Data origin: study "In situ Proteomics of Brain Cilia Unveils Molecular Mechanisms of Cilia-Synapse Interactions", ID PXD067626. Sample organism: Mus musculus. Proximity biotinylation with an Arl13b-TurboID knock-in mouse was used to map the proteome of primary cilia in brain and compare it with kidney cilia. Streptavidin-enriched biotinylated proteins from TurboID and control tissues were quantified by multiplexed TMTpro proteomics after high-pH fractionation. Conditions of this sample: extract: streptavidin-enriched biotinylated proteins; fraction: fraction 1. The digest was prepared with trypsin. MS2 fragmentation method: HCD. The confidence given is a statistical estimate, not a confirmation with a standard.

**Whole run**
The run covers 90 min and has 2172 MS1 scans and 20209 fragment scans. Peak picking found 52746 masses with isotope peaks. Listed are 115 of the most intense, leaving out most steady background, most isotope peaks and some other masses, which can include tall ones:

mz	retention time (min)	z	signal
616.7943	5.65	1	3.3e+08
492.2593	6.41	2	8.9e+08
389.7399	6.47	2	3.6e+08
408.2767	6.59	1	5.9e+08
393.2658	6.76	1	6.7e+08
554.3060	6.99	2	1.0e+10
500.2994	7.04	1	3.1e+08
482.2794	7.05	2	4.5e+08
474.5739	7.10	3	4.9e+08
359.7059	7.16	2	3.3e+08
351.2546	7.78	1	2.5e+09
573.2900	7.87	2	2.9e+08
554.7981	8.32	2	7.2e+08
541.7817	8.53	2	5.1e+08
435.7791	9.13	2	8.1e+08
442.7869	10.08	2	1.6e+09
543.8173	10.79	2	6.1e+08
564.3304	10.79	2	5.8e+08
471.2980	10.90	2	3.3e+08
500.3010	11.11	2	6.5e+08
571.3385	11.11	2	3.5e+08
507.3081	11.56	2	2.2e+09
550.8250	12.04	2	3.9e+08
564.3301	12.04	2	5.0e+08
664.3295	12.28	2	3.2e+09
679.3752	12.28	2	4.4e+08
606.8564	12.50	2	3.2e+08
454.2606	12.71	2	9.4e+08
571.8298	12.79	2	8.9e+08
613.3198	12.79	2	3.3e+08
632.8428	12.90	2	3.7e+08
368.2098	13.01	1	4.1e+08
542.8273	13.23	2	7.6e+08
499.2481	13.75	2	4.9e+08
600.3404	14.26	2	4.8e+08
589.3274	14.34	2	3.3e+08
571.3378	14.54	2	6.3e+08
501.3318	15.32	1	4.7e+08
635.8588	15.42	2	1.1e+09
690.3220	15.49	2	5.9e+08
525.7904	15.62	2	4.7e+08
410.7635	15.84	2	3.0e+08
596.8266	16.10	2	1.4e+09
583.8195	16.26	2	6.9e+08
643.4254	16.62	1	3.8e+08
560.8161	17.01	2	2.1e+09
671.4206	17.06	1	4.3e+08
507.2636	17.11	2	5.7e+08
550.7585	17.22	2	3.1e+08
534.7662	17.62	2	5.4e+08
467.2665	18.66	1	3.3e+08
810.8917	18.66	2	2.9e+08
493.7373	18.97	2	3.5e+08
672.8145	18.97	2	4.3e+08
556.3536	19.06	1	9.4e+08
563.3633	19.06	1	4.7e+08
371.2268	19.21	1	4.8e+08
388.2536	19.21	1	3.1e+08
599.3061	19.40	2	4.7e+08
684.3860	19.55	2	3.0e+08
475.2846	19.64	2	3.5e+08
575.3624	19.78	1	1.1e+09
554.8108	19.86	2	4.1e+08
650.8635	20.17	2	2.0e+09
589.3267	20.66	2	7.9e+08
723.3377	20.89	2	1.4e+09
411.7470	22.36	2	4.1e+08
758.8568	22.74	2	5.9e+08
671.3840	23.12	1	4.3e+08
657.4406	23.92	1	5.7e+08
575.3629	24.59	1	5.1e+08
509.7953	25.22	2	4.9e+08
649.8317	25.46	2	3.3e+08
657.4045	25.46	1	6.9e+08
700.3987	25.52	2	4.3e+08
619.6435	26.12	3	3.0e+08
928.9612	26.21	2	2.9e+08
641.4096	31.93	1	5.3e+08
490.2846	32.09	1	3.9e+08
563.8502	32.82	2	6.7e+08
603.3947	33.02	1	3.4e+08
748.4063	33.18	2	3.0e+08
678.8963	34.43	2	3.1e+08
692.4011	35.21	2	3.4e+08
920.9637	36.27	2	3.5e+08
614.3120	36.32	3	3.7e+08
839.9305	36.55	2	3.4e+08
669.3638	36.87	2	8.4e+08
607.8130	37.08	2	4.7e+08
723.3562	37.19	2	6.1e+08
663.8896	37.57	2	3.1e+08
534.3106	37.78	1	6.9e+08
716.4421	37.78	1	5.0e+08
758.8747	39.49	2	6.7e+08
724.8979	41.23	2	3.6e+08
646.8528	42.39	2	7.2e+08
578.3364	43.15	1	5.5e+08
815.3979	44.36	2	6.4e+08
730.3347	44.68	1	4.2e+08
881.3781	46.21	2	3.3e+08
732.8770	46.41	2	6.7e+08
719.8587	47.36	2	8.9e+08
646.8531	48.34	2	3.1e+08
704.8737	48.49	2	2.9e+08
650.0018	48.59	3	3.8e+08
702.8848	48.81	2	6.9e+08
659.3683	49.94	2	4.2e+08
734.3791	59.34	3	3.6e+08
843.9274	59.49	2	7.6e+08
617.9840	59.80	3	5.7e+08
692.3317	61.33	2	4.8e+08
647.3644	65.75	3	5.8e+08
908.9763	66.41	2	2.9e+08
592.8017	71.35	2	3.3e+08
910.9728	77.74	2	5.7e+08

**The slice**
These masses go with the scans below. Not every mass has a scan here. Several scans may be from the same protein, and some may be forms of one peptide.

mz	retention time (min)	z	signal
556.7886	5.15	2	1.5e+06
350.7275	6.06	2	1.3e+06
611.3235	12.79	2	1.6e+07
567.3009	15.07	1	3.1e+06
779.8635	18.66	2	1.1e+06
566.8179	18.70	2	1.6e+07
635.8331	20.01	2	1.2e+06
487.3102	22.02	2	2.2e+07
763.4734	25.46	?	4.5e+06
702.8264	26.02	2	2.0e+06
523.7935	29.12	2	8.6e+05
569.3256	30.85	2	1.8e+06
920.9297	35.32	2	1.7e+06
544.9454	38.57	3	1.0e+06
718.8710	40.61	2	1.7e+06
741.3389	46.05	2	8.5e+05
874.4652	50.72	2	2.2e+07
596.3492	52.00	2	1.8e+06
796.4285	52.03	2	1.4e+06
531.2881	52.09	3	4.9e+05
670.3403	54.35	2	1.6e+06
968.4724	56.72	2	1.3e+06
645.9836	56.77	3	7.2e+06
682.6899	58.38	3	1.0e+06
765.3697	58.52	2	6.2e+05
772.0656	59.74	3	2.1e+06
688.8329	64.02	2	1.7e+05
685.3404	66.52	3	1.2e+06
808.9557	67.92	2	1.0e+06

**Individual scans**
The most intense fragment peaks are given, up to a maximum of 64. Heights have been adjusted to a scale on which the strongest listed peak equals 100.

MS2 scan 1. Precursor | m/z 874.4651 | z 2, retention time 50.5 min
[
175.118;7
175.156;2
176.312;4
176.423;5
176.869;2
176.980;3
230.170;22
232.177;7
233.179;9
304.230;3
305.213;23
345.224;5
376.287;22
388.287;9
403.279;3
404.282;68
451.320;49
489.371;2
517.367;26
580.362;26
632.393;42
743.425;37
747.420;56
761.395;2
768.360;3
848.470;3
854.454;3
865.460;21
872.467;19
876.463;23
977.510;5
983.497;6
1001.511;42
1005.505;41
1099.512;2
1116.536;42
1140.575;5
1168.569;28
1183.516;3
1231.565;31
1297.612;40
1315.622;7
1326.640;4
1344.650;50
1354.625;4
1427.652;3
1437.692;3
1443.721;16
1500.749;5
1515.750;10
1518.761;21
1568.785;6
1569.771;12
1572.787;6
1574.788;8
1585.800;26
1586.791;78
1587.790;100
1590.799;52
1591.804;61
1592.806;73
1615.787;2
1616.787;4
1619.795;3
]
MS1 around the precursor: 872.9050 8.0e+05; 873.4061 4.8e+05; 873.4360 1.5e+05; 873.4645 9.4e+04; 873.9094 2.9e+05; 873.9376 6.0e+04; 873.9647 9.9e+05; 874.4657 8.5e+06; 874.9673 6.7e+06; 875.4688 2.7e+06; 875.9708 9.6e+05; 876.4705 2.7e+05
Suggested sequence: (tmtpro)-VIDDEEYEK(tmtpro), probability 99%
From: Sodium/calcium exchanger 1 (Slc8a1, P70414)
Identified fragments: 305.213: cleaved tag, 376.287: a1, 404.282: b1, 451.320: y1, 489.371: a2, 517.367: b2, 580.362: y2, 632.393: b3, 743.425: y3, 747.420: b4, 848.470: a5, 854.454: y4-H2O, 865.460: precursor-H2O++, 872.467: y4, 876.463: b5, 977.510: a6, 983.497: y5-H2O, 1001.511: y5, 1005.505: b6, 1099.512: y6-NH3, 1116.536: y6, 1140.575: a7, 1168.569: b7, 1231.565: y7, 1297.612: b8, 1326.640: y8-H2O, 1344.650: y8

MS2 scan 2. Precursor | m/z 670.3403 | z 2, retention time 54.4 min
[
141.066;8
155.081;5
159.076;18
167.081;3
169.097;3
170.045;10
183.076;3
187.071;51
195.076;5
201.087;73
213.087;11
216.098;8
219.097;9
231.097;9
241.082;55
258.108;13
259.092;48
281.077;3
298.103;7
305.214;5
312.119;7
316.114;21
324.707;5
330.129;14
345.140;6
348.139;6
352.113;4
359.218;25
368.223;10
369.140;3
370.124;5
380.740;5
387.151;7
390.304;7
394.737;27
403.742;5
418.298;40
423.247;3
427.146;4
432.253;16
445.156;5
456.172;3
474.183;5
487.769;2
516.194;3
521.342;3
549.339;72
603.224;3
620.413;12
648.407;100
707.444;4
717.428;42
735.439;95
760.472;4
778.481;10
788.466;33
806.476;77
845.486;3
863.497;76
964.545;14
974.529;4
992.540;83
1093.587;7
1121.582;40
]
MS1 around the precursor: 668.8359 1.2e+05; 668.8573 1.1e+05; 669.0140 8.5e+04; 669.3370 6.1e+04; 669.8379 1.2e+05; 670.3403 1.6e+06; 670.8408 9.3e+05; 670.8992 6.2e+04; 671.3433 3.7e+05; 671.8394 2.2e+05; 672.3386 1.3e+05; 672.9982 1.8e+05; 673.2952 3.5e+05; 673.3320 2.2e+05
Suggested sequence: (tmtpro)-LMVSAGEEEA, probability 99%
From: Sphingomyelin phosphodiesterase 3 (Smpd3, Q9JJY3)
Identified fragments: 141.066: SA-H2O internal, 159.076: SA internal, 187.071: GE internal, 201.087: y2-H2O, 216.098: SAG internal, 219.097: y2, 231.097: EE-CO internal, 241.082: EE-H2O internal, 258.108: AGE internal, 259.092: EE internal, 298.103: GEE-H2O internal, 305.214: cleaved tag, 316.114: GEE internal, 330.129: y3-H2O, 345.140: SAGE internal, 348.139: y3, 387.151: AGEE internal, 390.304: a1, 418.298: b1, 445.156: GEEE internal, 516.194: y5-H2O, 521.342: a2, 549.339: b2, 620.413: a3, 648.407: b3, 707.444: a4, 717.428: b4-H2O, 735.439: b4, 778.481: a5, 788.466: b5-H2O, 806.476: b5, 845.486: b6-H2O, 863.497: b6, 964.545: a7, 974.529: b7-H2O, 992.540: b7, 1093.587: a8, 1121.582: b8

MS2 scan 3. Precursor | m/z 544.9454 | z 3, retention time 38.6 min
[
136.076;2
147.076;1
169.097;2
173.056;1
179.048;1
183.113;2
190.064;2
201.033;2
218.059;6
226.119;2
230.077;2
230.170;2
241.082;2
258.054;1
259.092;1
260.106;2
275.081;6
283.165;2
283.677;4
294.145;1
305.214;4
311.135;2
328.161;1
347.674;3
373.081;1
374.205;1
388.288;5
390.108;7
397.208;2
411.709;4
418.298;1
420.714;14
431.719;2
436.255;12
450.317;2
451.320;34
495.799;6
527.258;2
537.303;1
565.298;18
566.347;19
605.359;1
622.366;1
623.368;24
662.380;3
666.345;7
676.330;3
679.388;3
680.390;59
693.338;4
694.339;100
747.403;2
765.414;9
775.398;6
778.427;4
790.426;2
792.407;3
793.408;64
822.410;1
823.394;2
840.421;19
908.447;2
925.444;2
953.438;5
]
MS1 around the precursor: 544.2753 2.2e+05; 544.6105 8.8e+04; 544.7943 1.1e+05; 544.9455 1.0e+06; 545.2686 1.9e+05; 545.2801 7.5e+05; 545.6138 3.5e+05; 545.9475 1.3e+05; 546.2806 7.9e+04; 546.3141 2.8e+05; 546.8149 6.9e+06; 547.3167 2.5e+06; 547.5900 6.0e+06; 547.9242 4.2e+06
Suggested sequence: (tmtpro)-MEEVC(cam)GGDK(tmtpro), probability 99%
From: Atlastin-1 (Atl1, Q8BH66)
Identified fragments: 173.056: GD internal, 190.064: C(cam)G-CO internal, 218.059: C(cam)G internal, 230.077: GGD internal, 241.082: EE-H2O internal, 259.092: EE internal, 260.106: VC(cam) internal, 275.081: C(cam)GG internal, 283.677: y2++, 305.214: cleaved tag, 390.108: C(cam)GGD internal, 411.709: y5-H2O++, 420.714: y5++, 436.255: b1, 451.320: y1, 537.303: a2, 565.298: b2, 566.347: y2, 605.359: y3-H2O, 623.368: y3, 662.380: y4-H2O, 666.345: a3, 676.330: b3-H2O, 680.390: y4, 694.339: b3, 765.414: a4, 775.398: b4-H2O, 793.408: b4, 822.410: y5-H2O, 823.394: y5-NH3, 840.421: y5, 925.444: a5, 953.438: b5

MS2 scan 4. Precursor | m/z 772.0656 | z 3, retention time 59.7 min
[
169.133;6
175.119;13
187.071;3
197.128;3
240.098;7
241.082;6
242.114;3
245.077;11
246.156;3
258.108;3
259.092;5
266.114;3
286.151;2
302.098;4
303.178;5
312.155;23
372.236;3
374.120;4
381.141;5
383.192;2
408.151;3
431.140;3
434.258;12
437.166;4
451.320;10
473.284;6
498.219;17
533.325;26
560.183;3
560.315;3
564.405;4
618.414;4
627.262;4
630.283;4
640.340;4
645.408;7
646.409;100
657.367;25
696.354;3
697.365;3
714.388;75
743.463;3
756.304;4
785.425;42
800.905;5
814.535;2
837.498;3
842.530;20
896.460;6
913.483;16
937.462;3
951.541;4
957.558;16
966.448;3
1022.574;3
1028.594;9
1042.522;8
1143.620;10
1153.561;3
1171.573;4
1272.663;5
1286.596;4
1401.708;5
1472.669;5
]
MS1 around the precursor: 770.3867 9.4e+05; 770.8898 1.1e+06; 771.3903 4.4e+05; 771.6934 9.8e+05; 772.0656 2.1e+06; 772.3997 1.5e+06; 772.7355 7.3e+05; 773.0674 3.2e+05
Suggested sequence: (tmtpro)-EVLPVDADEEQAGPSGLQR, probability 99%
From: F-box only protein 38 (Fbxo38, Q8BMI0)
Identified fragments: 169.133: PV-CO internal, 175.119: y1, 187.071: DA internal, 197.128: PV internal, 240.098: EQ-H2O internal, 241.082: EE-H2O internal, 242.114: GPS internal, 245.077: DE internal, 258.108: EQ internal, 259.092: EE internal, 286.151: y2-NH3, 302.098: DAD internal, 303.178: y2, 312.155: PVD internal, 374.120: DEE internal, 383.192: PVDA internal, 431.140: DADE internal, 434.258: b1, 473.284: y4, 498.219: PVDAD internal, 533.325: b2, 560.315: y5, 618.414: a3, 627.262: PVDADE internal, 640.340: y6-NH3, 646.409: b3, 657.367: y6, 697.365: y7-NH3, 714.388: y7, 743.463: b4, 785.425: y8, 814.535: a5, 842.530: b5, 896.460: y9-NH3, 913.483: y9, 957.558: b6, 1028.594: b7, 1042.522: y10, 1143.620: b8, 1153.561: y11-H2O, 1171.573: y11, 1272.663: b9, 1286.596: y12, 1401.708: b10, 1472.669: y14

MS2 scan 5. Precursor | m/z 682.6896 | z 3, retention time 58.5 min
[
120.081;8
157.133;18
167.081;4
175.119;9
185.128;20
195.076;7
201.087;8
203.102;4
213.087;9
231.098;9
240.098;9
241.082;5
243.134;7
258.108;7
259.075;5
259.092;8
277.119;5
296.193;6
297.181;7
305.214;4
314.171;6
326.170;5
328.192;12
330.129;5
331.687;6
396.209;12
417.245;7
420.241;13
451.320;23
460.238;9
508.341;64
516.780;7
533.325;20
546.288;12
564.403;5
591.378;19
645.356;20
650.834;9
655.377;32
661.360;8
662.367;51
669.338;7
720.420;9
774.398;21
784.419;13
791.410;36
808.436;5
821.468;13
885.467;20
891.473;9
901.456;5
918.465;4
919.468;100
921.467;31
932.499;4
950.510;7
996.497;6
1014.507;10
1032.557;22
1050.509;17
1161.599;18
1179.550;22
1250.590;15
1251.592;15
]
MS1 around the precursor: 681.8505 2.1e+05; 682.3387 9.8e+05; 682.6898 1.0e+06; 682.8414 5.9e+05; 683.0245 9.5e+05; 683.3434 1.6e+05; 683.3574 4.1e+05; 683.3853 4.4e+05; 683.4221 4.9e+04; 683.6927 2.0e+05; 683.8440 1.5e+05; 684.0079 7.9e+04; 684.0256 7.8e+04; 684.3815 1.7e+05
Suggested sequence: (tmtpro)-DLEEQIETEM(ox)GK(tmtpro), probability 99%
From: Coiled-coil domain-containing protein 22 (Ccdc22, Q9JIG7)
Identified fragments: 203.102: ET-CO internal, 213.087: ET-H2O internal, 231.098: ET internal, 240.098: EQ-H2O internal, 241.082: EE-H2O internal, 243.134: LE internal, 258.108: EQ internal, 259.092: EE internal, 296.193: y3-CH4SO++, 305.214: cleaved tag, 328.192: y3++, 420.241: b1, 451.320: y1, 508.341: y2, 533.325: b2, 591.378: y3-CH4SO, 655.377: y3, 661.360: precursor-CH4SO+++, 662.367: b3, 720.420: y4-CH4SO, 784.419: y4, 791.410: b4, 821.468: y5-CH4SO, 885.467: y5, 891.473: a5, 901.456: b5-H2O, 919.468: b5, 950.510: y6-CH4SO, 996.497: y6-H2O, 1014.507: y6, 1032.557: b6, 1161.599: b7

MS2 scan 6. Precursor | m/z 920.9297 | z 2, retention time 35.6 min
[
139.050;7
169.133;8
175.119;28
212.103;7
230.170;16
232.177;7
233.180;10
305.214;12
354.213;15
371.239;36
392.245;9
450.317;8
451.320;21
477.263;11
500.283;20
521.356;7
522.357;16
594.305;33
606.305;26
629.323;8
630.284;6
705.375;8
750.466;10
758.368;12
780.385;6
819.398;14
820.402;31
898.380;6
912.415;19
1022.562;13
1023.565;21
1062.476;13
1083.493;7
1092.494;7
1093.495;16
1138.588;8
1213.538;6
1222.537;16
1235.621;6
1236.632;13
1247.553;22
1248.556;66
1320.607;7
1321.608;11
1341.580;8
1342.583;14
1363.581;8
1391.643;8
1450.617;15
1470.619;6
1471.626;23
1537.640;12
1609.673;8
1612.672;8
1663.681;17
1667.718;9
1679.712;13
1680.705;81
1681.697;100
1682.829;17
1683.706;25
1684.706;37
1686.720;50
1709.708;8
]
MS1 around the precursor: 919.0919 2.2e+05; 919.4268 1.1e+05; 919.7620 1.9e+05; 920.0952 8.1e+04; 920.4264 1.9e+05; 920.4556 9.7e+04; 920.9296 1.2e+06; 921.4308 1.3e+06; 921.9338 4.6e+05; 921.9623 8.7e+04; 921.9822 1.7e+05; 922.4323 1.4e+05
Suggested sequence: (tmtpro)-SSDWSSEEEEPVR, probability 99%
From: Atlastin-1 (Atl1, Q8BH66)
Identified fragments: 175.119: y1, 305.214: cleaved tag, 354.213: y3-NH3, 371.239: y3, 392.245: b1, 500.283: y4, 594.305: b3, 629.323: y5, 758.368: y6, 780.385: b4, 912.415: precursor-NH3++, 1083.493: b7, 1247.553: y10, 1341.580: b9, 1470.619: b10

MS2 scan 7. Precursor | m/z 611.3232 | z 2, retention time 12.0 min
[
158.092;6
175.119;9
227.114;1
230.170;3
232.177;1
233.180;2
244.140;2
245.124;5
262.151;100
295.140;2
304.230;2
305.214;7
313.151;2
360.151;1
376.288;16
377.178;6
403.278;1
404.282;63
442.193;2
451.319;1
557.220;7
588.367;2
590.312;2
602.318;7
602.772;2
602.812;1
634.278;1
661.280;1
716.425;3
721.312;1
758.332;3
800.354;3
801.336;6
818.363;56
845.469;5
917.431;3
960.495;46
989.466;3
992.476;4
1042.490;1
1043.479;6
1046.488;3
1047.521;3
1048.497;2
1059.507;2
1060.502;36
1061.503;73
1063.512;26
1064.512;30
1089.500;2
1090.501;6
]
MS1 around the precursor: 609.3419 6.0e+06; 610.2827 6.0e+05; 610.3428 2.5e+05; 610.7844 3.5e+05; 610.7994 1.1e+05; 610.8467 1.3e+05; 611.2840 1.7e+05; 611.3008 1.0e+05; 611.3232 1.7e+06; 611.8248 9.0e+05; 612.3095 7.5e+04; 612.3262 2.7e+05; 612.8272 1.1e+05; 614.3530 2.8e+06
Suggested sequence: (tmtpro)-VPSQEDSR, probability 99%
From: Coiled-coil domain-containing protein 22 (Ccdc22, Q9JIG7)
Identified fragments: 158.092: y1-NH3, 175.119: y1, 244.140: y2-H2O, 245.124: y2-NH3, 262.151: y2, 295.140: PSQ-H2O internal, 305.214: cleaved tag, 313.151: PSQ internal, 360.151: y3-NH3, 376.288: a1, 377.178: y3, 404.282: b1, 442.193: PSQE internal, 557.220: PSQED internal, 588.367: b3, 602.318: precursor-H2O++, 602.812: precursor-NH3++, 634.278: y5, 716.425: b4, 721.312: y6, 800.354: y7-H2O, 801.336: y7-NH3, 818.363: y7, 845.469: b5, 960.495: b6, 1047.521: b7

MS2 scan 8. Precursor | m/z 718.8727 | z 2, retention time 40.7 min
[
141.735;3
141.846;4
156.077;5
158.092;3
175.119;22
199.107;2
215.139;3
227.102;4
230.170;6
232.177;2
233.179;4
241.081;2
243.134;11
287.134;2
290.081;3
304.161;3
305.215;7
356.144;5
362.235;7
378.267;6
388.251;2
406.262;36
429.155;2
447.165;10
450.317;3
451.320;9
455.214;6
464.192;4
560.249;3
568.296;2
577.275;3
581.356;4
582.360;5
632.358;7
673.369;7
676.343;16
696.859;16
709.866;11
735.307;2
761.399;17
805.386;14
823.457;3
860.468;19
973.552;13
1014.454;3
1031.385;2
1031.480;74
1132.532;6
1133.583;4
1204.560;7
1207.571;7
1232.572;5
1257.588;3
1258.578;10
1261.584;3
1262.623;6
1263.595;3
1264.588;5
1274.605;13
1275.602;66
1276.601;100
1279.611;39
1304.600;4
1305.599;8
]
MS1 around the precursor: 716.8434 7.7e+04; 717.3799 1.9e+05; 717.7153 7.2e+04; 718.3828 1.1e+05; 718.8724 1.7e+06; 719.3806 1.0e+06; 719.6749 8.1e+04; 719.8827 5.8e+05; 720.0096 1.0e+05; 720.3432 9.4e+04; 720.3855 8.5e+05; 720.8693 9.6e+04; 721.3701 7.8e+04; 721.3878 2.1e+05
Suggested sequence: (tmtpro)-TPEEVIC(cam)ER, probability 99%
From: Ankyrin repeat and LEM domain-containing protein 2 (Ankle2, Q6P1H6)
Identified fragments: 158.092: y1-NH3, 175.119: y1, 199.107: PE-CO internal, 227.102: PE internal, 287.134: y2-NH3, 290.081: C(cam)E internal, 304.161: y2, 305.215: cleaved tag, 356.144: PEE internal, 378.267: a1, 406.262: b1, 447.165: y3-NH3, 455.214: PEEV internal, 464.192: y3, 560.249: y4-NH3, 568.296: PEEVI internal, 577.275: y4, 632.358: b3, 676.343: y5, 709.866: precursor-H2O++, 761.399: b4, 805.386: y6, 860.468: b5, 973.552: b6, 1014.454: y8-NH3, 1031.480: y8, 1133.583: b7, 1262.623: b8

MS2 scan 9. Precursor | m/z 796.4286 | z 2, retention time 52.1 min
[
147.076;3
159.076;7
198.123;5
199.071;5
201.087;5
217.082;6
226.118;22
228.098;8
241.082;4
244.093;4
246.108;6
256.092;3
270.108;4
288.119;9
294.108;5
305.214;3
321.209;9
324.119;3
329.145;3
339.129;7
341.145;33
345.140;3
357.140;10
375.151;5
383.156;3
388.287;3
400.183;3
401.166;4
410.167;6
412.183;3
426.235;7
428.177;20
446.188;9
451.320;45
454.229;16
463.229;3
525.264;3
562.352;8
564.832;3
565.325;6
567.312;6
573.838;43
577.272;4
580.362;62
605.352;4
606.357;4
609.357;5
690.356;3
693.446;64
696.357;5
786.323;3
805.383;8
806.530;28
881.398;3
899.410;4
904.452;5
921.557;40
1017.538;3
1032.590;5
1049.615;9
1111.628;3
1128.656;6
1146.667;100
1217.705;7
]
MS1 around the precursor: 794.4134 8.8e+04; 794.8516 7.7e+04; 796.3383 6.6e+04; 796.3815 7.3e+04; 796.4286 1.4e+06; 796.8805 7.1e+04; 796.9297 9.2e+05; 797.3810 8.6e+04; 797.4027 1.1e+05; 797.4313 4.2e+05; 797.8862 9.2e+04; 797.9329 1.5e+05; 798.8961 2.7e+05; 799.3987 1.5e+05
Suggested sequence: TGSEAPQDLLEK(tmtpro), probability 99%
From: Thimet oligopeptidase (Thop1, Q8C1A5)
Identified fragments: 159.076: b2, 198.123: PQ-CO internal, 199.071: SE-H2O internal, 201.087: EA internal, 217.082: SE internal, 226.118: PQ internal, 228.098: b3-H2O, 244.093: QD internal, 246.108: b3, 270.108: SEA-H2O internal, 288.119: SEA internal, 305.214: cleaved tag, 341.145: PQD internal, 345.140: GSEA internal, 357.140: b4-H2O, 375.151: b4, 412.183: APQD internal, 428.177: b5-H2O, 446.188: b5, 451.320: y1, 454.229: PQDL internal, 562.352: y2-H2O, 564.832: y7-H2O++, 565.325: y7-NH3++, 567.312: PQDLL internal, 573.838: y7++, 580.362: y2, 609.357: y8++, 693.446: y3, 696.357: PQDLLE internal, 786.323: b8, 806.530: y4, 881.398: b9-H2O, 899.410: b9, 921.557: y5, 1032.590: y6-NH3, 1049.615: y6, 1128.656: y7-H2O, 1146.667: y7, 1217.705: y8

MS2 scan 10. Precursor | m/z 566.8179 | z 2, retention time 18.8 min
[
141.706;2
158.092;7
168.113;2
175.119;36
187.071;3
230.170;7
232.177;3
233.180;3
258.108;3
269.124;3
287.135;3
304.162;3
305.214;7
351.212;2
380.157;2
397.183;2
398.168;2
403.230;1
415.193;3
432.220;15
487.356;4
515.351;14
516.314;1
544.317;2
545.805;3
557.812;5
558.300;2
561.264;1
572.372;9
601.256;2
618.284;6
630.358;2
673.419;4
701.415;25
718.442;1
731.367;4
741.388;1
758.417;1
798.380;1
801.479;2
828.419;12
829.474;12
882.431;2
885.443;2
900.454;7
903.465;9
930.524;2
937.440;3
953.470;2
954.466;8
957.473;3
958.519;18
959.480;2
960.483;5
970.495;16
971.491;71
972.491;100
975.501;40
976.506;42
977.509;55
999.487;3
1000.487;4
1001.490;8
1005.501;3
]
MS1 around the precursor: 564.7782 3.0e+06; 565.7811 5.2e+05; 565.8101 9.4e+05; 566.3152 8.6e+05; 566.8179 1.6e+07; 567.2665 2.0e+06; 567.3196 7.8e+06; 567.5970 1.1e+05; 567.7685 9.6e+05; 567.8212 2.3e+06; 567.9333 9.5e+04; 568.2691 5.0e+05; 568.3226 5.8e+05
Suggested sequence: (tmtpro)-PLGEQER, probability 99%
From: Thimet oligopeptidase (Thop1, Q8C1A5)
Identified fragments: 158.092: y1-NH3, 175.119: y1, 287.135: y2-NH3, 304.162: y2, 305.214: cleaved tag, 415.193: y3-NH3, 432.220: y3, 487.356: a2, 515.351: b2, 557.812: precursor-H2O++, 558.300: precursor-NH3++, 561.264: y4, 572.372: b3, 601.256: y5-NH3, 618.284: y5, 673.419: a4, 701.415: b4, 731.367: y6, 801.479: a5, 829.474: b5, 930.524: a6, 958.519: b6

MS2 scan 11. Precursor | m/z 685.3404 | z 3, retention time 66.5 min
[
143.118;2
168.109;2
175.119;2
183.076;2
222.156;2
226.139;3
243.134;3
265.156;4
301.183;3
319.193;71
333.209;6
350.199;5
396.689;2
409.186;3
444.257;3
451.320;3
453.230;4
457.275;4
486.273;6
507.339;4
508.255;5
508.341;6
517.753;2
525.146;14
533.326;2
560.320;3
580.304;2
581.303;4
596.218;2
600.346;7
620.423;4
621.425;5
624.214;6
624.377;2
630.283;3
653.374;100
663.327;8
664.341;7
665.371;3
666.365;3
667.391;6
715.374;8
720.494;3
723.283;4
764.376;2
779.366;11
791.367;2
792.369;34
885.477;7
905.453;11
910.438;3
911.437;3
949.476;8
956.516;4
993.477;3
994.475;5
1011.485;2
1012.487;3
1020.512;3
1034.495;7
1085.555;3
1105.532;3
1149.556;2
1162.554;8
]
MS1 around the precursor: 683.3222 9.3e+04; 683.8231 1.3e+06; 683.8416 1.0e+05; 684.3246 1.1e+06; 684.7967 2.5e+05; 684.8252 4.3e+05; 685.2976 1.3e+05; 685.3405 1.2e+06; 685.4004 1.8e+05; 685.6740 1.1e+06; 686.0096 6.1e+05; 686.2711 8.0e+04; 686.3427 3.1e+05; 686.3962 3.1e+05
Suggested sequence: (tmtpro)-ENDEIEAGIDGVVSM(ox)R, probability 99%
From: Oxaloacetate tautomerase FAHD1, mitochondrial (Fahd1, Q8R0F8)
Identified fragments: 175.119: y1, 409.186: y3, 444.257: y4-CH4SO, 508.255: y4, 600.346: y6-CH4SO, 663.327: b3, 664.341: y6, 715.374: y7-CH4SO, 764.376: a4, 779.366: y7, 792.369: b4, 885.477: y9-CH4SO, 905.453: b5, 949.476: y9, 956.516: y10-CH4SO, 1020.512: y10, 1034.495: b6, 1085.555: y11-CH4SO, 1105.532: b7, 1149.556: y11, 1162.554: b8

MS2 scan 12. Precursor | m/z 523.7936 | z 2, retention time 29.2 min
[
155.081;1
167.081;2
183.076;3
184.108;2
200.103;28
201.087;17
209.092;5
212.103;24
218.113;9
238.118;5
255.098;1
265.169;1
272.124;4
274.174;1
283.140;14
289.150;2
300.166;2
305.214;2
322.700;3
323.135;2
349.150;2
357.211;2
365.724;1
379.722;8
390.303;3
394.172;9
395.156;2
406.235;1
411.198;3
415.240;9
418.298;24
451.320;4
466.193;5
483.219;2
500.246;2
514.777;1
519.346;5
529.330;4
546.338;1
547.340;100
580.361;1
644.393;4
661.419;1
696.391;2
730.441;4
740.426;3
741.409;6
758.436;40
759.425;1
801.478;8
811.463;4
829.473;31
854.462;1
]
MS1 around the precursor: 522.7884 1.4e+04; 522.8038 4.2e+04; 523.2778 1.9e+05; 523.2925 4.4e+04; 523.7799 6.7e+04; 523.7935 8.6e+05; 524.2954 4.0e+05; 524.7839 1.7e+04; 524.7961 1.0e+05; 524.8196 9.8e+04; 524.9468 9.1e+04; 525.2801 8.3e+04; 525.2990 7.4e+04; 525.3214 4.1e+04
Suggested sequence: (tmtpro)-LEPNAQA, probability 98%
From: AP-2 complex subunit alpha-1 (Ap2a1, P17426)
Identified fragments: 184.108: PN-CO internal, 200.103: y2-H2O, 201.087: y2-NH3, 212.103: PN internal, 218.113: y2, 272.124: y3-NH3, 283.140: PNA internal, 289.150: y3, 305.214: cleaved tag, 390.303: a1, 411.198: PNAQ internal, 418.298: b1, 483.219: y5-NH3, 500.246: y5, 519.346: a2, 529.330: b2-H2O, 547.340: b2, 644.393: b3, 730.441: a4, 740.426: b4-H2O, 741.409: b4-NH3, 758.436: b4, 801.478: a5, 811.463: b5-H2O, 829.473: b5

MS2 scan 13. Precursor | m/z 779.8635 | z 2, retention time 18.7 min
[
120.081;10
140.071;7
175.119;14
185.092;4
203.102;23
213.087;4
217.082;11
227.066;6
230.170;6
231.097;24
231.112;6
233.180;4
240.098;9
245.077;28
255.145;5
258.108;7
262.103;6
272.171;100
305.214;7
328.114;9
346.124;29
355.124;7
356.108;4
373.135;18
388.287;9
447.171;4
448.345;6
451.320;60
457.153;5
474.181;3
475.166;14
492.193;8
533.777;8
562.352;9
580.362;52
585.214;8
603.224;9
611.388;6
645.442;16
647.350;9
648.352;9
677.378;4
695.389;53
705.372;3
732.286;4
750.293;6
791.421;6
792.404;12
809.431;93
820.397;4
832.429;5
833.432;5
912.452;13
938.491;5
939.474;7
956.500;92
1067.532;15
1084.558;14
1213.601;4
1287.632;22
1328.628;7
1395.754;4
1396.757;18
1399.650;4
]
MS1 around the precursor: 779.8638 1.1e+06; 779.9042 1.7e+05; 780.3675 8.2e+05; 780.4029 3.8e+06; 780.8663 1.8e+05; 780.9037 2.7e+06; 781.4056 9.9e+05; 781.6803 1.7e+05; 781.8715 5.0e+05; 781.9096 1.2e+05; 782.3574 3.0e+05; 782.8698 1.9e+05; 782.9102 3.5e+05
Suggested sequence: TEDEQFNDEK(tmtpro), probability 99%
From: Calcium-binding protein 39 (Cab39, Q06138)
Identified fragments: 120.081: imm. F, 203.102: a2, 213.087: b2-H2O, 217.082: ED-CO internal, 227.066: ED-H2O internal, 231.097: b2, 240.098: EQ-H2O internal, 245.077: ED internal, 258.108: EQ internal, 305.214: cleaved tag, 328.114: b3-H2O, 346.124: b3, 355.124: DEQ-H2O internal, 373.135: DEQ internal, 447.171: a4, 451.320: y1, 457.153: b4-H2O, 475.166: b4, 533.777: y6-H2O++, 562.352: y2-H2O, 580.362: y2, 585.214: b5-H2O, 603.224: b5, 677.378: y3-H2O, 695.389: y3, 732.286: b6-H2O, 750.293: b6, 791.421: y4-H2O, 792.404: y4-NH3, 809.431: y4, 938.491: y5-H2O, 939.474: y5-NH3, 956.500: y5, 1067.532: y6-NH3, 1084.558: y6, 1213.601: y7, 1328.628: y8

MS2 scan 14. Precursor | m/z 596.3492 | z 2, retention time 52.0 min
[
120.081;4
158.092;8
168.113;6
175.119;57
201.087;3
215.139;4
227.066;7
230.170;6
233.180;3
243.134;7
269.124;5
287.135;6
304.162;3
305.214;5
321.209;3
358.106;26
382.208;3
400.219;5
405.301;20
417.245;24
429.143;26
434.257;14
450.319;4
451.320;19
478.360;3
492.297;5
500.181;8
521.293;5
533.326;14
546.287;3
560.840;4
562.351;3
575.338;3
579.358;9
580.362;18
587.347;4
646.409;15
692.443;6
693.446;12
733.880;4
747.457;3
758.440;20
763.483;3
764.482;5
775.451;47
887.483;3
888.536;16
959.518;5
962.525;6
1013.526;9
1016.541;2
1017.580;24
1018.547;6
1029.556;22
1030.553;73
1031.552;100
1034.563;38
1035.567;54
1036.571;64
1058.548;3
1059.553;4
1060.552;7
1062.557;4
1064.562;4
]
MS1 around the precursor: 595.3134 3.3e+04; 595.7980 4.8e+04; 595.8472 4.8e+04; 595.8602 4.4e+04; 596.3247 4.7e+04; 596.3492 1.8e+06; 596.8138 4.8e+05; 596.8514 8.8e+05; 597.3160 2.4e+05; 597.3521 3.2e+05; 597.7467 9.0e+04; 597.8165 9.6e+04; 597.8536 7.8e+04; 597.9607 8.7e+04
Suggested sequence: (tmtpro)-EVLELER, probability 99%
From: Netrin receptor UNC5B (Unc5b, Q8K1S3)
Identified fragments: 158.092: y1-NH3, 175.119: y1, 287.135: y2-NH3, 304.162: y2, 305.214: cleaved tag, 400.219: y3-NH3, 417.245: y3, 434.257: b1, 533.326: b2, 546.287: y4, 587.347: precursor-H2O++, 646.409: b3, 747.457: a4, 758.440: y6, 775.451: b4, 888.536: b5, 1017.580: b6

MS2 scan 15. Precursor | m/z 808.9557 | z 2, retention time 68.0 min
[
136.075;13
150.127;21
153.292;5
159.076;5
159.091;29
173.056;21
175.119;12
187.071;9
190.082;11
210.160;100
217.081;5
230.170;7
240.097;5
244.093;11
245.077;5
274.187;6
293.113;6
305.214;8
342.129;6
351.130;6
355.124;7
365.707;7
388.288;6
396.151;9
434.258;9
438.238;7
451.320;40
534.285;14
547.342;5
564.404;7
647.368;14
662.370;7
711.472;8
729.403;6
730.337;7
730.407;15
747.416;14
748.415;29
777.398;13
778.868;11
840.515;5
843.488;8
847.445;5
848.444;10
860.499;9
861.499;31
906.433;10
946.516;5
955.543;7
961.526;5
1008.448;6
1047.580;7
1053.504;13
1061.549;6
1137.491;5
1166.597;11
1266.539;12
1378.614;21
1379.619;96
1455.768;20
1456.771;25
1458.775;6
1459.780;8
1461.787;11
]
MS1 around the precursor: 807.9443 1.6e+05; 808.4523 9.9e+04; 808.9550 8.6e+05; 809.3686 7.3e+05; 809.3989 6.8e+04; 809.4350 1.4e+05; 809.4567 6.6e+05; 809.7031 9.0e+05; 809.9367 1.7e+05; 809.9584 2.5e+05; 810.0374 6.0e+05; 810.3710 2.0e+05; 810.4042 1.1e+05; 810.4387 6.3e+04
Suggested sequence: (tmtpro)-EIDDEFIK(tmtpro), probability 99%
From: Atlastin-1 (Atl1, Q8BH66)
Identified fragments: 305.214: cleaved tag, 434.258: b1, 451.320: y1, 547.342: b2, 564.404: y2, 662.370: b3, 711.472: y3, 777.398: b4, 840.515: y4, 906.433: b5, 955.543: y5, 1053.504: b6, 1166.597: b7

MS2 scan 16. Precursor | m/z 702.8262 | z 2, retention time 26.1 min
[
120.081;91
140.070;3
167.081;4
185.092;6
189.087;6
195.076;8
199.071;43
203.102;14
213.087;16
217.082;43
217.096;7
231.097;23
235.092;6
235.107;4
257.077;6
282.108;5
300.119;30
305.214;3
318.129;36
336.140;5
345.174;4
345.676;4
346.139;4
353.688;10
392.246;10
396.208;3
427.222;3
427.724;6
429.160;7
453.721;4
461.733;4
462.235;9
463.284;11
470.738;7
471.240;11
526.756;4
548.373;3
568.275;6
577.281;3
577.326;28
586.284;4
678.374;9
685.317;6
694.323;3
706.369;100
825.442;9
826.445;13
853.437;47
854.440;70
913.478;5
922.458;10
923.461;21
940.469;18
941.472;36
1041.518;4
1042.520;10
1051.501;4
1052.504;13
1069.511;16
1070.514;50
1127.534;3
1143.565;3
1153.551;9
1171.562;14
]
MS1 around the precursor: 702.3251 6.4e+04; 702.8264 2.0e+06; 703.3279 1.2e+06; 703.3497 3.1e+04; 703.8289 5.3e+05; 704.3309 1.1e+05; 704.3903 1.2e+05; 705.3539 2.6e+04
Suggested sequence: (tmtpro)-SANEFSETES, probability 99%
From: Leukotriene A-4 hydrolase (Lta4h, P24527)
Identified fragments: 120.081: imm. F, 203.102: ET-CO internal, 213.087: ET-H2O internal, 217.082: y2-H2O, 217.096: FS-H2O internal, 231.097: ET internal, 235.092: y2, 235.107: FS internal, 305.214: cleaved tag, 318.129: y3-H2O, 336.140: y3, 392.246: b1, 463.284: b2, 577.326: b3, 678.374: a4, 706.369: b4, 825.442: a5, 853.437: b5, 922.458: b6-H2O, 940.469: b6, 1041.518: a7, 1051.501: b7-H2O, 1069.511: b7

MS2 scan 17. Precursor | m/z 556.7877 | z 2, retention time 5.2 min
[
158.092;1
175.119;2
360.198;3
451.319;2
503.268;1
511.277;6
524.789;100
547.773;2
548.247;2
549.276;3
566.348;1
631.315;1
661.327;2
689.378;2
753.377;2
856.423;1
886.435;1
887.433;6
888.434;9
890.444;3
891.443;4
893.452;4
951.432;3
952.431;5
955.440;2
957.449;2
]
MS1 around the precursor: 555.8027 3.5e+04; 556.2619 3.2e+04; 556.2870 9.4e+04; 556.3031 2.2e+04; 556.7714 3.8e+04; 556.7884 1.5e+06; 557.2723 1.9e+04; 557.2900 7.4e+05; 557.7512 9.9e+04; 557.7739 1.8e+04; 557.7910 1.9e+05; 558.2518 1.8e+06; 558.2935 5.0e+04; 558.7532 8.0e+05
Suggested sequence: (tmtpro)-M(ox)ATEQGR, probability 90%
From: Leukotriene A-4 hydrolase (Lta4h, P24527)
Identified fragments: 158.092: y1-NH3, 175.119: y1, 360.198: y3, 524.789: precursor-CH4SO++, 547.773: precursor-H2O++, 661.327: y6, 689.378: b4-CH4SO, 753.377: b4

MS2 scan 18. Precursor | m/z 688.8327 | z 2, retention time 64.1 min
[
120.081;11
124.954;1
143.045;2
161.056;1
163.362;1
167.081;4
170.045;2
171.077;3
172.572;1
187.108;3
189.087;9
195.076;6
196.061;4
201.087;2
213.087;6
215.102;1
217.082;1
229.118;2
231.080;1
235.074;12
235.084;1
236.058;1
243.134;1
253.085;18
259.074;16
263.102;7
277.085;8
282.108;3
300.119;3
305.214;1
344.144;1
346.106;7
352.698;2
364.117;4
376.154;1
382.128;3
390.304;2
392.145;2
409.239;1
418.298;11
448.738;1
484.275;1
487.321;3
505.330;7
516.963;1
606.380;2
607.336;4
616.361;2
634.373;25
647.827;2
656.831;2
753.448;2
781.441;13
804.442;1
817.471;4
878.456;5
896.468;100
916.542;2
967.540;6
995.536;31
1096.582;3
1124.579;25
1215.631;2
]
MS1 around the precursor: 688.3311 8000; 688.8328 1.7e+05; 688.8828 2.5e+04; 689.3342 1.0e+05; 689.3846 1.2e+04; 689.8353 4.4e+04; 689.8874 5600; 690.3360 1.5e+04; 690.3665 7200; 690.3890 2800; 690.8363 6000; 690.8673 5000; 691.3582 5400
Suggested sequence: (tmtpro)-LSEFDVEM(ox)S, probability 99%
From: Thimet oligopeptidase (Thop1, Q8C1A5)
Identified fragments: 120.081: imm. F, 187.108: DV-CO internal, 189.087: y2-CH4SO, 215.102: DV internal, 217.082: SE internal, 229.118: VE internal, 235.074: y2-H2O, 253.085: y2, 259.074: EM(ox)-H2O internal, 263.102: FD internal, 277.085: EM(ox) internal, 305.214: cleaved tag, 344.144: DVE internal, 364.117: y3-H2O, 376.154: VEM(ox) internal, 382.128: y3, 390.304: a1, 392.145: EFD internal, 418.298: b1, 487.321: b2-H2O, 505.330: b2, 606.380: a3, 616.361: b3-H2O, 634.373: b3, 656.831: precursor-CH4SO++, 753.448: a4, 781.441: b4, 878.456: b5-H2O, 896.468: b5, 967.540: a6, 995.536: b6, 1096.582: a7, 1124.579: b7

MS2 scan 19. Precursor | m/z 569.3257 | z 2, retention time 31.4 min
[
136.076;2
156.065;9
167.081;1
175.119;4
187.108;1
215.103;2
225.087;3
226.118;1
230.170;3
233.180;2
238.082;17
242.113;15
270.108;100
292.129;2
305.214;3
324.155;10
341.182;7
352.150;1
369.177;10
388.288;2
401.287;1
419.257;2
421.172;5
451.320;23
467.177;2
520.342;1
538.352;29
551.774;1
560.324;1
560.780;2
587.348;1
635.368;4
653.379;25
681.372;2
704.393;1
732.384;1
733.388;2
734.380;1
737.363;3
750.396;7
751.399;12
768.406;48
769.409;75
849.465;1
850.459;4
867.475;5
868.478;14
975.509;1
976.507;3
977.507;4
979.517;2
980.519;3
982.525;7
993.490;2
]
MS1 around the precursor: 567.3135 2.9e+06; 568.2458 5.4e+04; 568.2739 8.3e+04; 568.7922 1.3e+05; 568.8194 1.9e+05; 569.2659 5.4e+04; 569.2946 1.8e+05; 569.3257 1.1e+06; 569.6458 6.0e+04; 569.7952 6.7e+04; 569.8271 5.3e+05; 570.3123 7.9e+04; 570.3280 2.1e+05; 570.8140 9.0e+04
Suggested sequence: (tmtpro)-ESSELLR, probability 90%
From: Rap guanine nucleotide exchange factor 4 (Rapgef4, Q9EQZ6)
Identified fragments: 175.119: y1, 305.214: cleaved tag, 401.287: y3, 560.324: precursor-H2O++, 704.393: y6, 737.363: b4

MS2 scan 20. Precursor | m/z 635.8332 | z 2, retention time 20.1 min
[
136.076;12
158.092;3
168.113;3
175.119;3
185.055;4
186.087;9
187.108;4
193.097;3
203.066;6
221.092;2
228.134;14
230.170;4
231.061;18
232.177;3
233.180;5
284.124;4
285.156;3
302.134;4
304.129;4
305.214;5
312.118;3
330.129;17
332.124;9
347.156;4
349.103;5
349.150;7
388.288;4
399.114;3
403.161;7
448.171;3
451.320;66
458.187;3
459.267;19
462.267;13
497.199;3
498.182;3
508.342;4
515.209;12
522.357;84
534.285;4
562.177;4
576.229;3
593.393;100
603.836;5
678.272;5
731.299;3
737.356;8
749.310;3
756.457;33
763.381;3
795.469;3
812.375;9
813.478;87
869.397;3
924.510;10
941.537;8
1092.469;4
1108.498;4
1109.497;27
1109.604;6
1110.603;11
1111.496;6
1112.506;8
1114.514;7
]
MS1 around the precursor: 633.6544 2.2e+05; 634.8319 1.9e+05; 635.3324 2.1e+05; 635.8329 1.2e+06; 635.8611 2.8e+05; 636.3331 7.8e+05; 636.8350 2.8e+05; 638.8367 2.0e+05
Suggested sequence: DDVQGYAAK(tmtpro), probability 99%
From: AP-2 complex subunit alpha-1 (Ap2a1, P17426) (or a close relative)
Identified fragments: 136.076: imm. Y, 158.092: QG-CO internal, 186.087: QG internal, 193.097: GY-CO internal, 203.066: a2, 221.092: GY internal, 228.134: VQ internal, 231.061: b2, 285.156: VQG internal, 302.134: a3, 305.214: cleaved tag, 312.118: b3-H2O, 330.129: b3, 349.150: QGY internal, 451.320: y1, 458.187: b4, 497.199: b5-H2O, 498.182: b5-NH3, 515.209: b5, 522.357: y2, 593.393: y3, 678.272: b6, 731.299: b7-H2O, 749.310: b7, 756.457: y4, 813.478: y5, 924.510: y6-NH3, 941.537: y6

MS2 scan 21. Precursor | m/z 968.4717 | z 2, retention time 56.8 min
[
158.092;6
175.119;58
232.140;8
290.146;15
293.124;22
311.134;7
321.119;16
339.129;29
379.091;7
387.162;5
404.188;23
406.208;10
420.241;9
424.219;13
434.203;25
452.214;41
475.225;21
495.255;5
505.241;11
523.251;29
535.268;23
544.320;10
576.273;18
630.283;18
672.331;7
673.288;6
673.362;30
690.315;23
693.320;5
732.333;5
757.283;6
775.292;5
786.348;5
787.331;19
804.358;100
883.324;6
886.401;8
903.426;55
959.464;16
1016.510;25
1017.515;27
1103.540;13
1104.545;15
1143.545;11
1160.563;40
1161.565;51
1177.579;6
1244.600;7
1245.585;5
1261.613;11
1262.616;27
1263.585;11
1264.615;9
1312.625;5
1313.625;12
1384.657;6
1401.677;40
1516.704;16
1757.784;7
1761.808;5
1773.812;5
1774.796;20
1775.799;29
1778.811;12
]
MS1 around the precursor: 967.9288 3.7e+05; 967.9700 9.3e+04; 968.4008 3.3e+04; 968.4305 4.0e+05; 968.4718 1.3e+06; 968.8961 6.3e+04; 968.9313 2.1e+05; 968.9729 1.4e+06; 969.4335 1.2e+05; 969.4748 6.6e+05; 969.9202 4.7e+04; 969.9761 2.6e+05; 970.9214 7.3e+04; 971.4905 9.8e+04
Suggested sequence: (tmtpro)-DDHSFELDEAALNR, probability 99%
From: Atlastin-1 (Atl1, Q8BH66)
Identified fragments: 158.092: y1-NH3, 175.119: y1, 420.241: b1, 535.268: b2, 544.320: y5, 672.331: b3, 673.362: y6, 732.333: b10++, 959.464: precursor-H2O++, 1160.563: y10-NH3, 1161.565: y10-NH3 isotope, 1177.579: y10, 1263.585: b8, 1264.615: y11, 1384.657: y12-NH3, 1401.677: y12, 1516.704: y13, 1761.808: b13

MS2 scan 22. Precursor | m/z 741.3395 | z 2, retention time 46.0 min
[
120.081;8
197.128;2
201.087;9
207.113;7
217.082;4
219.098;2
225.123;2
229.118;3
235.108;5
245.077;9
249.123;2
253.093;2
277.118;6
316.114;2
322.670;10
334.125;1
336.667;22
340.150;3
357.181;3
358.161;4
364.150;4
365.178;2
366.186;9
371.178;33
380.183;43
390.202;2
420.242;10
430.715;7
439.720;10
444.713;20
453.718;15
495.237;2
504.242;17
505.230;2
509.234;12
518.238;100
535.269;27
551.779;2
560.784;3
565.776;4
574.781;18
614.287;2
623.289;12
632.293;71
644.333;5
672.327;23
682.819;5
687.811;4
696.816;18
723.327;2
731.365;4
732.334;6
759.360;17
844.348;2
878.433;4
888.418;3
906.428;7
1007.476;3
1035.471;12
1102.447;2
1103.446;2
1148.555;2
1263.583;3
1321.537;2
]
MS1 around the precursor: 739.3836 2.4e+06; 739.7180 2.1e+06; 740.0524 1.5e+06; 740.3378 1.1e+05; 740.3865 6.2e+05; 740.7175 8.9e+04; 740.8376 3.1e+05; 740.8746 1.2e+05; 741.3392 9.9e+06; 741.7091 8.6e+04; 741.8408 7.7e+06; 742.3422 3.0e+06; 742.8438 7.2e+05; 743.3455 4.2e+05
Against scan 21, this peptide measures about 454.26 Da lighter. The peaks in common include scan 21's b1, b2, b3 and b8. Moved by the same mass: scan 21's y6 to 219.098 (y2 here), y10 to 723.327 (y6 here).
Suggested sequence: (tmtpro)-DDHSFELDEA, probability 99%
From: Atlastin-1 (Atl1, Q8BH66)
Identified fragments: 120.081: imm. F, 201.087: y2-H2O, 207.113: SF-CO internal, 217.082: DE-CO internal, 219.098: y2, 229.118: LD internal, 235.108: SF internal, 245.077: DE internal, 249.123: FE-CO internal, 253.093: DH internal, 277.118: FE internal, 316.114: y3-H2O, 334.125: y3, 340.150: ELD-H2O internal, 358.161: ELD internal, 364.150: SFE internal, 390.202: FEL internal, 420.242: b1, 444.713: b5-H2O++, 453.718: b5++, 505.230: FELD internal, 509.234: b6-H2O++, 518.238: b6++, 535.269: b2, 565.776: b7-H2O++, 574.781: b7++, 623.289: b8-H2O++, 632.293: b8++, 644.333: a3, 672.327: b3, 687.811: b9-H2O++, 696.816: b9++, 723.327: y6, 731.365: a4, 732.334: precursor-H2O++, 759.360: b4, 878.433: a5, 888.418: b5-H2O, 906.428: b5, 1007.476: a6, 1035.471: b6, 1148.555: b7, 1263.583: b8

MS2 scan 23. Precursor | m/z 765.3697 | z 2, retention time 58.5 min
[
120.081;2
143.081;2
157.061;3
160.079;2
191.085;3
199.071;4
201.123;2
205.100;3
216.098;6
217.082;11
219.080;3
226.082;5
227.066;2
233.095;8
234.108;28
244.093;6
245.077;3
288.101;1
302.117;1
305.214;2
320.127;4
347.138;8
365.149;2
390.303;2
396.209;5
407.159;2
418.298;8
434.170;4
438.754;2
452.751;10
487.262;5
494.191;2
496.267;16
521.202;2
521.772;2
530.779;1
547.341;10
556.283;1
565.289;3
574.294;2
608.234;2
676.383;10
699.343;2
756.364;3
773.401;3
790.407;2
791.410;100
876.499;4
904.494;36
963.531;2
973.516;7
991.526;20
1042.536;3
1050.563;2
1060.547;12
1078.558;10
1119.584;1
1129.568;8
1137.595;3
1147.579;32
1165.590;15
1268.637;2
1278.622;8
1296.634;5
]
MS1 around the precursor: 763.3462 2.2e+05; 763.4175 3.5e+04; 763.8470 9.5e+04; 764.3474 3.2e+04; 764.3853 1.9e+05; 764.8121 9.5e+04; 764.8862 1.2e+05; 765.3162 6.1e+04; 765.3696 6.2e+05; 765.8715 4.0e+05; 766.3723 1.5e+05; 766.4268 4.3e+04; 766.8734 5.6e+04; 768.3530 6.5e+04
Suggested sequence: (tmtpro)-LEEDISSSMTN, probability 99%
From: Poly(rC)-binding protein 2 (Pcbp2, Q61990)
Identified fragments: 191.085: SM-CO internal, 201.123: IS internal, 205.100: MT-CO internal, 216.098: y2-H2O, 217.082: y2-NH3, 219.080: SM internal, 227.066: ED-H2O internal, 233.095: MT internal, 234.108: y2, 245.077: ED internal, 302.117: SMT-H2O internal, 305.214: cleaved tag, 320.127: SMT internal, 347.138: y3-H2O, 365.149: y3, 390.303: a1, 407.159: SSMT internal, 418.298: b1, 434.170: y4-H2O, 521.202: y5-H2O, 547.341: b2, 608.234: y6-H2O, 676.383: b3, 756.364: precursor-H2O++, 773.401: b4-H2O, 791.410: b4, 876.499: a5, 904.494: b5, 963.531: a6, 973.516: b6-H2O, 991.526: b6, 1050.563: a7, 1060.547: b7-H2O, 1078.558: b7, 1137.595: a8, 1147.579: b8-H2O, 1165.590: b8, 1268.637: a9, 1278.622: b9-H2O, 1296.634: b9

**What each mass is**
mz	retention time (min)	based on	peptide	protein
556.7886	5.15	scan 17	(tmtpro)-M(ox)ATEQGR	Lta4h
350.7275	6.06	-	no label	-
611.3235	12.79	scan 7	(tmtpro)-VPSQEDSR	Ccdc22
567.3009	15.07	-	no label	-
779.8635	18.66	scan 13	TEDEQFNDEK(tmtpro)	Cab39
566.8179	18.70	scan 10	(tmtpro)-PLGEQER	Thop1
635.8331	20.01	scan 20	DDVQGYAAK(tmtpro)	Ap2a1 (or a close relative)
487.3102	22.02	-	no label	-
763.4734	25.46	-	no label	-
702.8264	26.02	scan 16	(tmtpro)-SANEFSETES	Lta4h
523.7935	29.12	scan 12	(tmtpro)-LEPNAQA	Ap2a1
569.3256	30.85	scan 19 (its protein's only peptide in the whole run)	(tmtpro)-ESSELLR	Rapgef4 (rests on one peptide)
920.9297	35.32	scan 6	(tmtpro)-SSDWSSEEEEPVR	Atl1
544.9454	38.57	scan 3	(tmtpro)-MEEVC(cam)GGDK(tmtpro)	Atl1
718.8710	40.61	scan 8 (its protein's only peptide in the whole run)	(tmtpro)-TPEEVIC(cam)ER	Ankle2 (rests on one peptide)
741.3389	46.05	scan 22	(tmtpro)-DDHSFELDEA	Atl1
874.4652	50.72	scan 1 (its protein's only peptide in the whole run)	(tmtpro)-VIDDEEYEK(tmtpro)	Slc8a1 (rests on one peptide)
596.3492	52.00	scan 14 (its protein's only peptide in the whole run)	(tmtpro)-EVLELER	Unc5b (rests on one peptide)
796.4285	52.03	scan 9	TGSEAPQDLLEK(tmtpro)	Thop1
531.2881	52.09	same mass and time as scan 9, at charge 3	TGSEAPQDLLEK(tmtpro)	Thop1
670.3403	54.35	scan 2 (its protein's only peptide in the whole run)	(tmtpro)-LMVSAGEEEA	Smpd3 (rests on one peptide)
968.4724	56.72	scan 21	(tmtpro)-DDHSFELDEAALNR	Atl1
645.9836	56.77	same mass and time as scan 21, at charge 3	(tmtpro)-DDHSFELDEAALNR	Atl1
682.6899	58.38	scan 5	(tmtpro)-DLEEQIETEM(ox)GK(tmtpro)	Ccdc22
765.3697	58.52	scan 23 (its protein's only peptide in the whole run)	(tmtpro)-LEEDISSSMTN	Pcbp2 (rests on one peptide)
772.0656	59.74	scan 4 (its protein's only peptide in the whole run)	(tmtpro)-EVLPVDADEEQAGPSGLQR	Fbxo38 (rests on one peptide)
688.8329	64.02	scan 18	(tmtpro)-LSEFDVEM(ox)S	Thop1
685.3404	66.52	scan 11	(tmtpro)-ENDEIEAGIDGVVSM(ox)R	Fahd1
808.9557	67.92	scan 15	(tmtpro)-EIDDEFIK(tmtpro)	Atl1

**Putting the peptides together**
- Scans 3, 6, 15, 21 and 22: 5 peptides of Atlastin-1 (Atl1, Q8BH66). These scans cover residues 18-30, 42-55, 288-295 and 371-379 of its 558 residues.
- Scans 5 and 7: 2 peptides of Coiled-coil domain-containing protein 22 (Ccdc22, Q9JIG7). These scans cover residues 235-242 and 586-597 of its 627 residues.
- Scans 9, 10 and 18: 3 peptides of Thimet oligopeptidase (Thop1, Q8C1A5). These scans cover residues 105-113, 304-310 and 527-538 of its 687 residues.
- Scans 12 and 20: 2 peptides of AP-2 complex subunit alpha-1 (Ap2a1, P17426). These scans cover residues 473-481 and 945-951 of its 977 residues. 1 of the peptides could also come from a close relative.
- Scans 16 and 17: 2 peptides of Leukotriene A-4 hydrolase (Lta4h, P24527). These scans cover residues 231-240 and 558-564 of its 611 residues.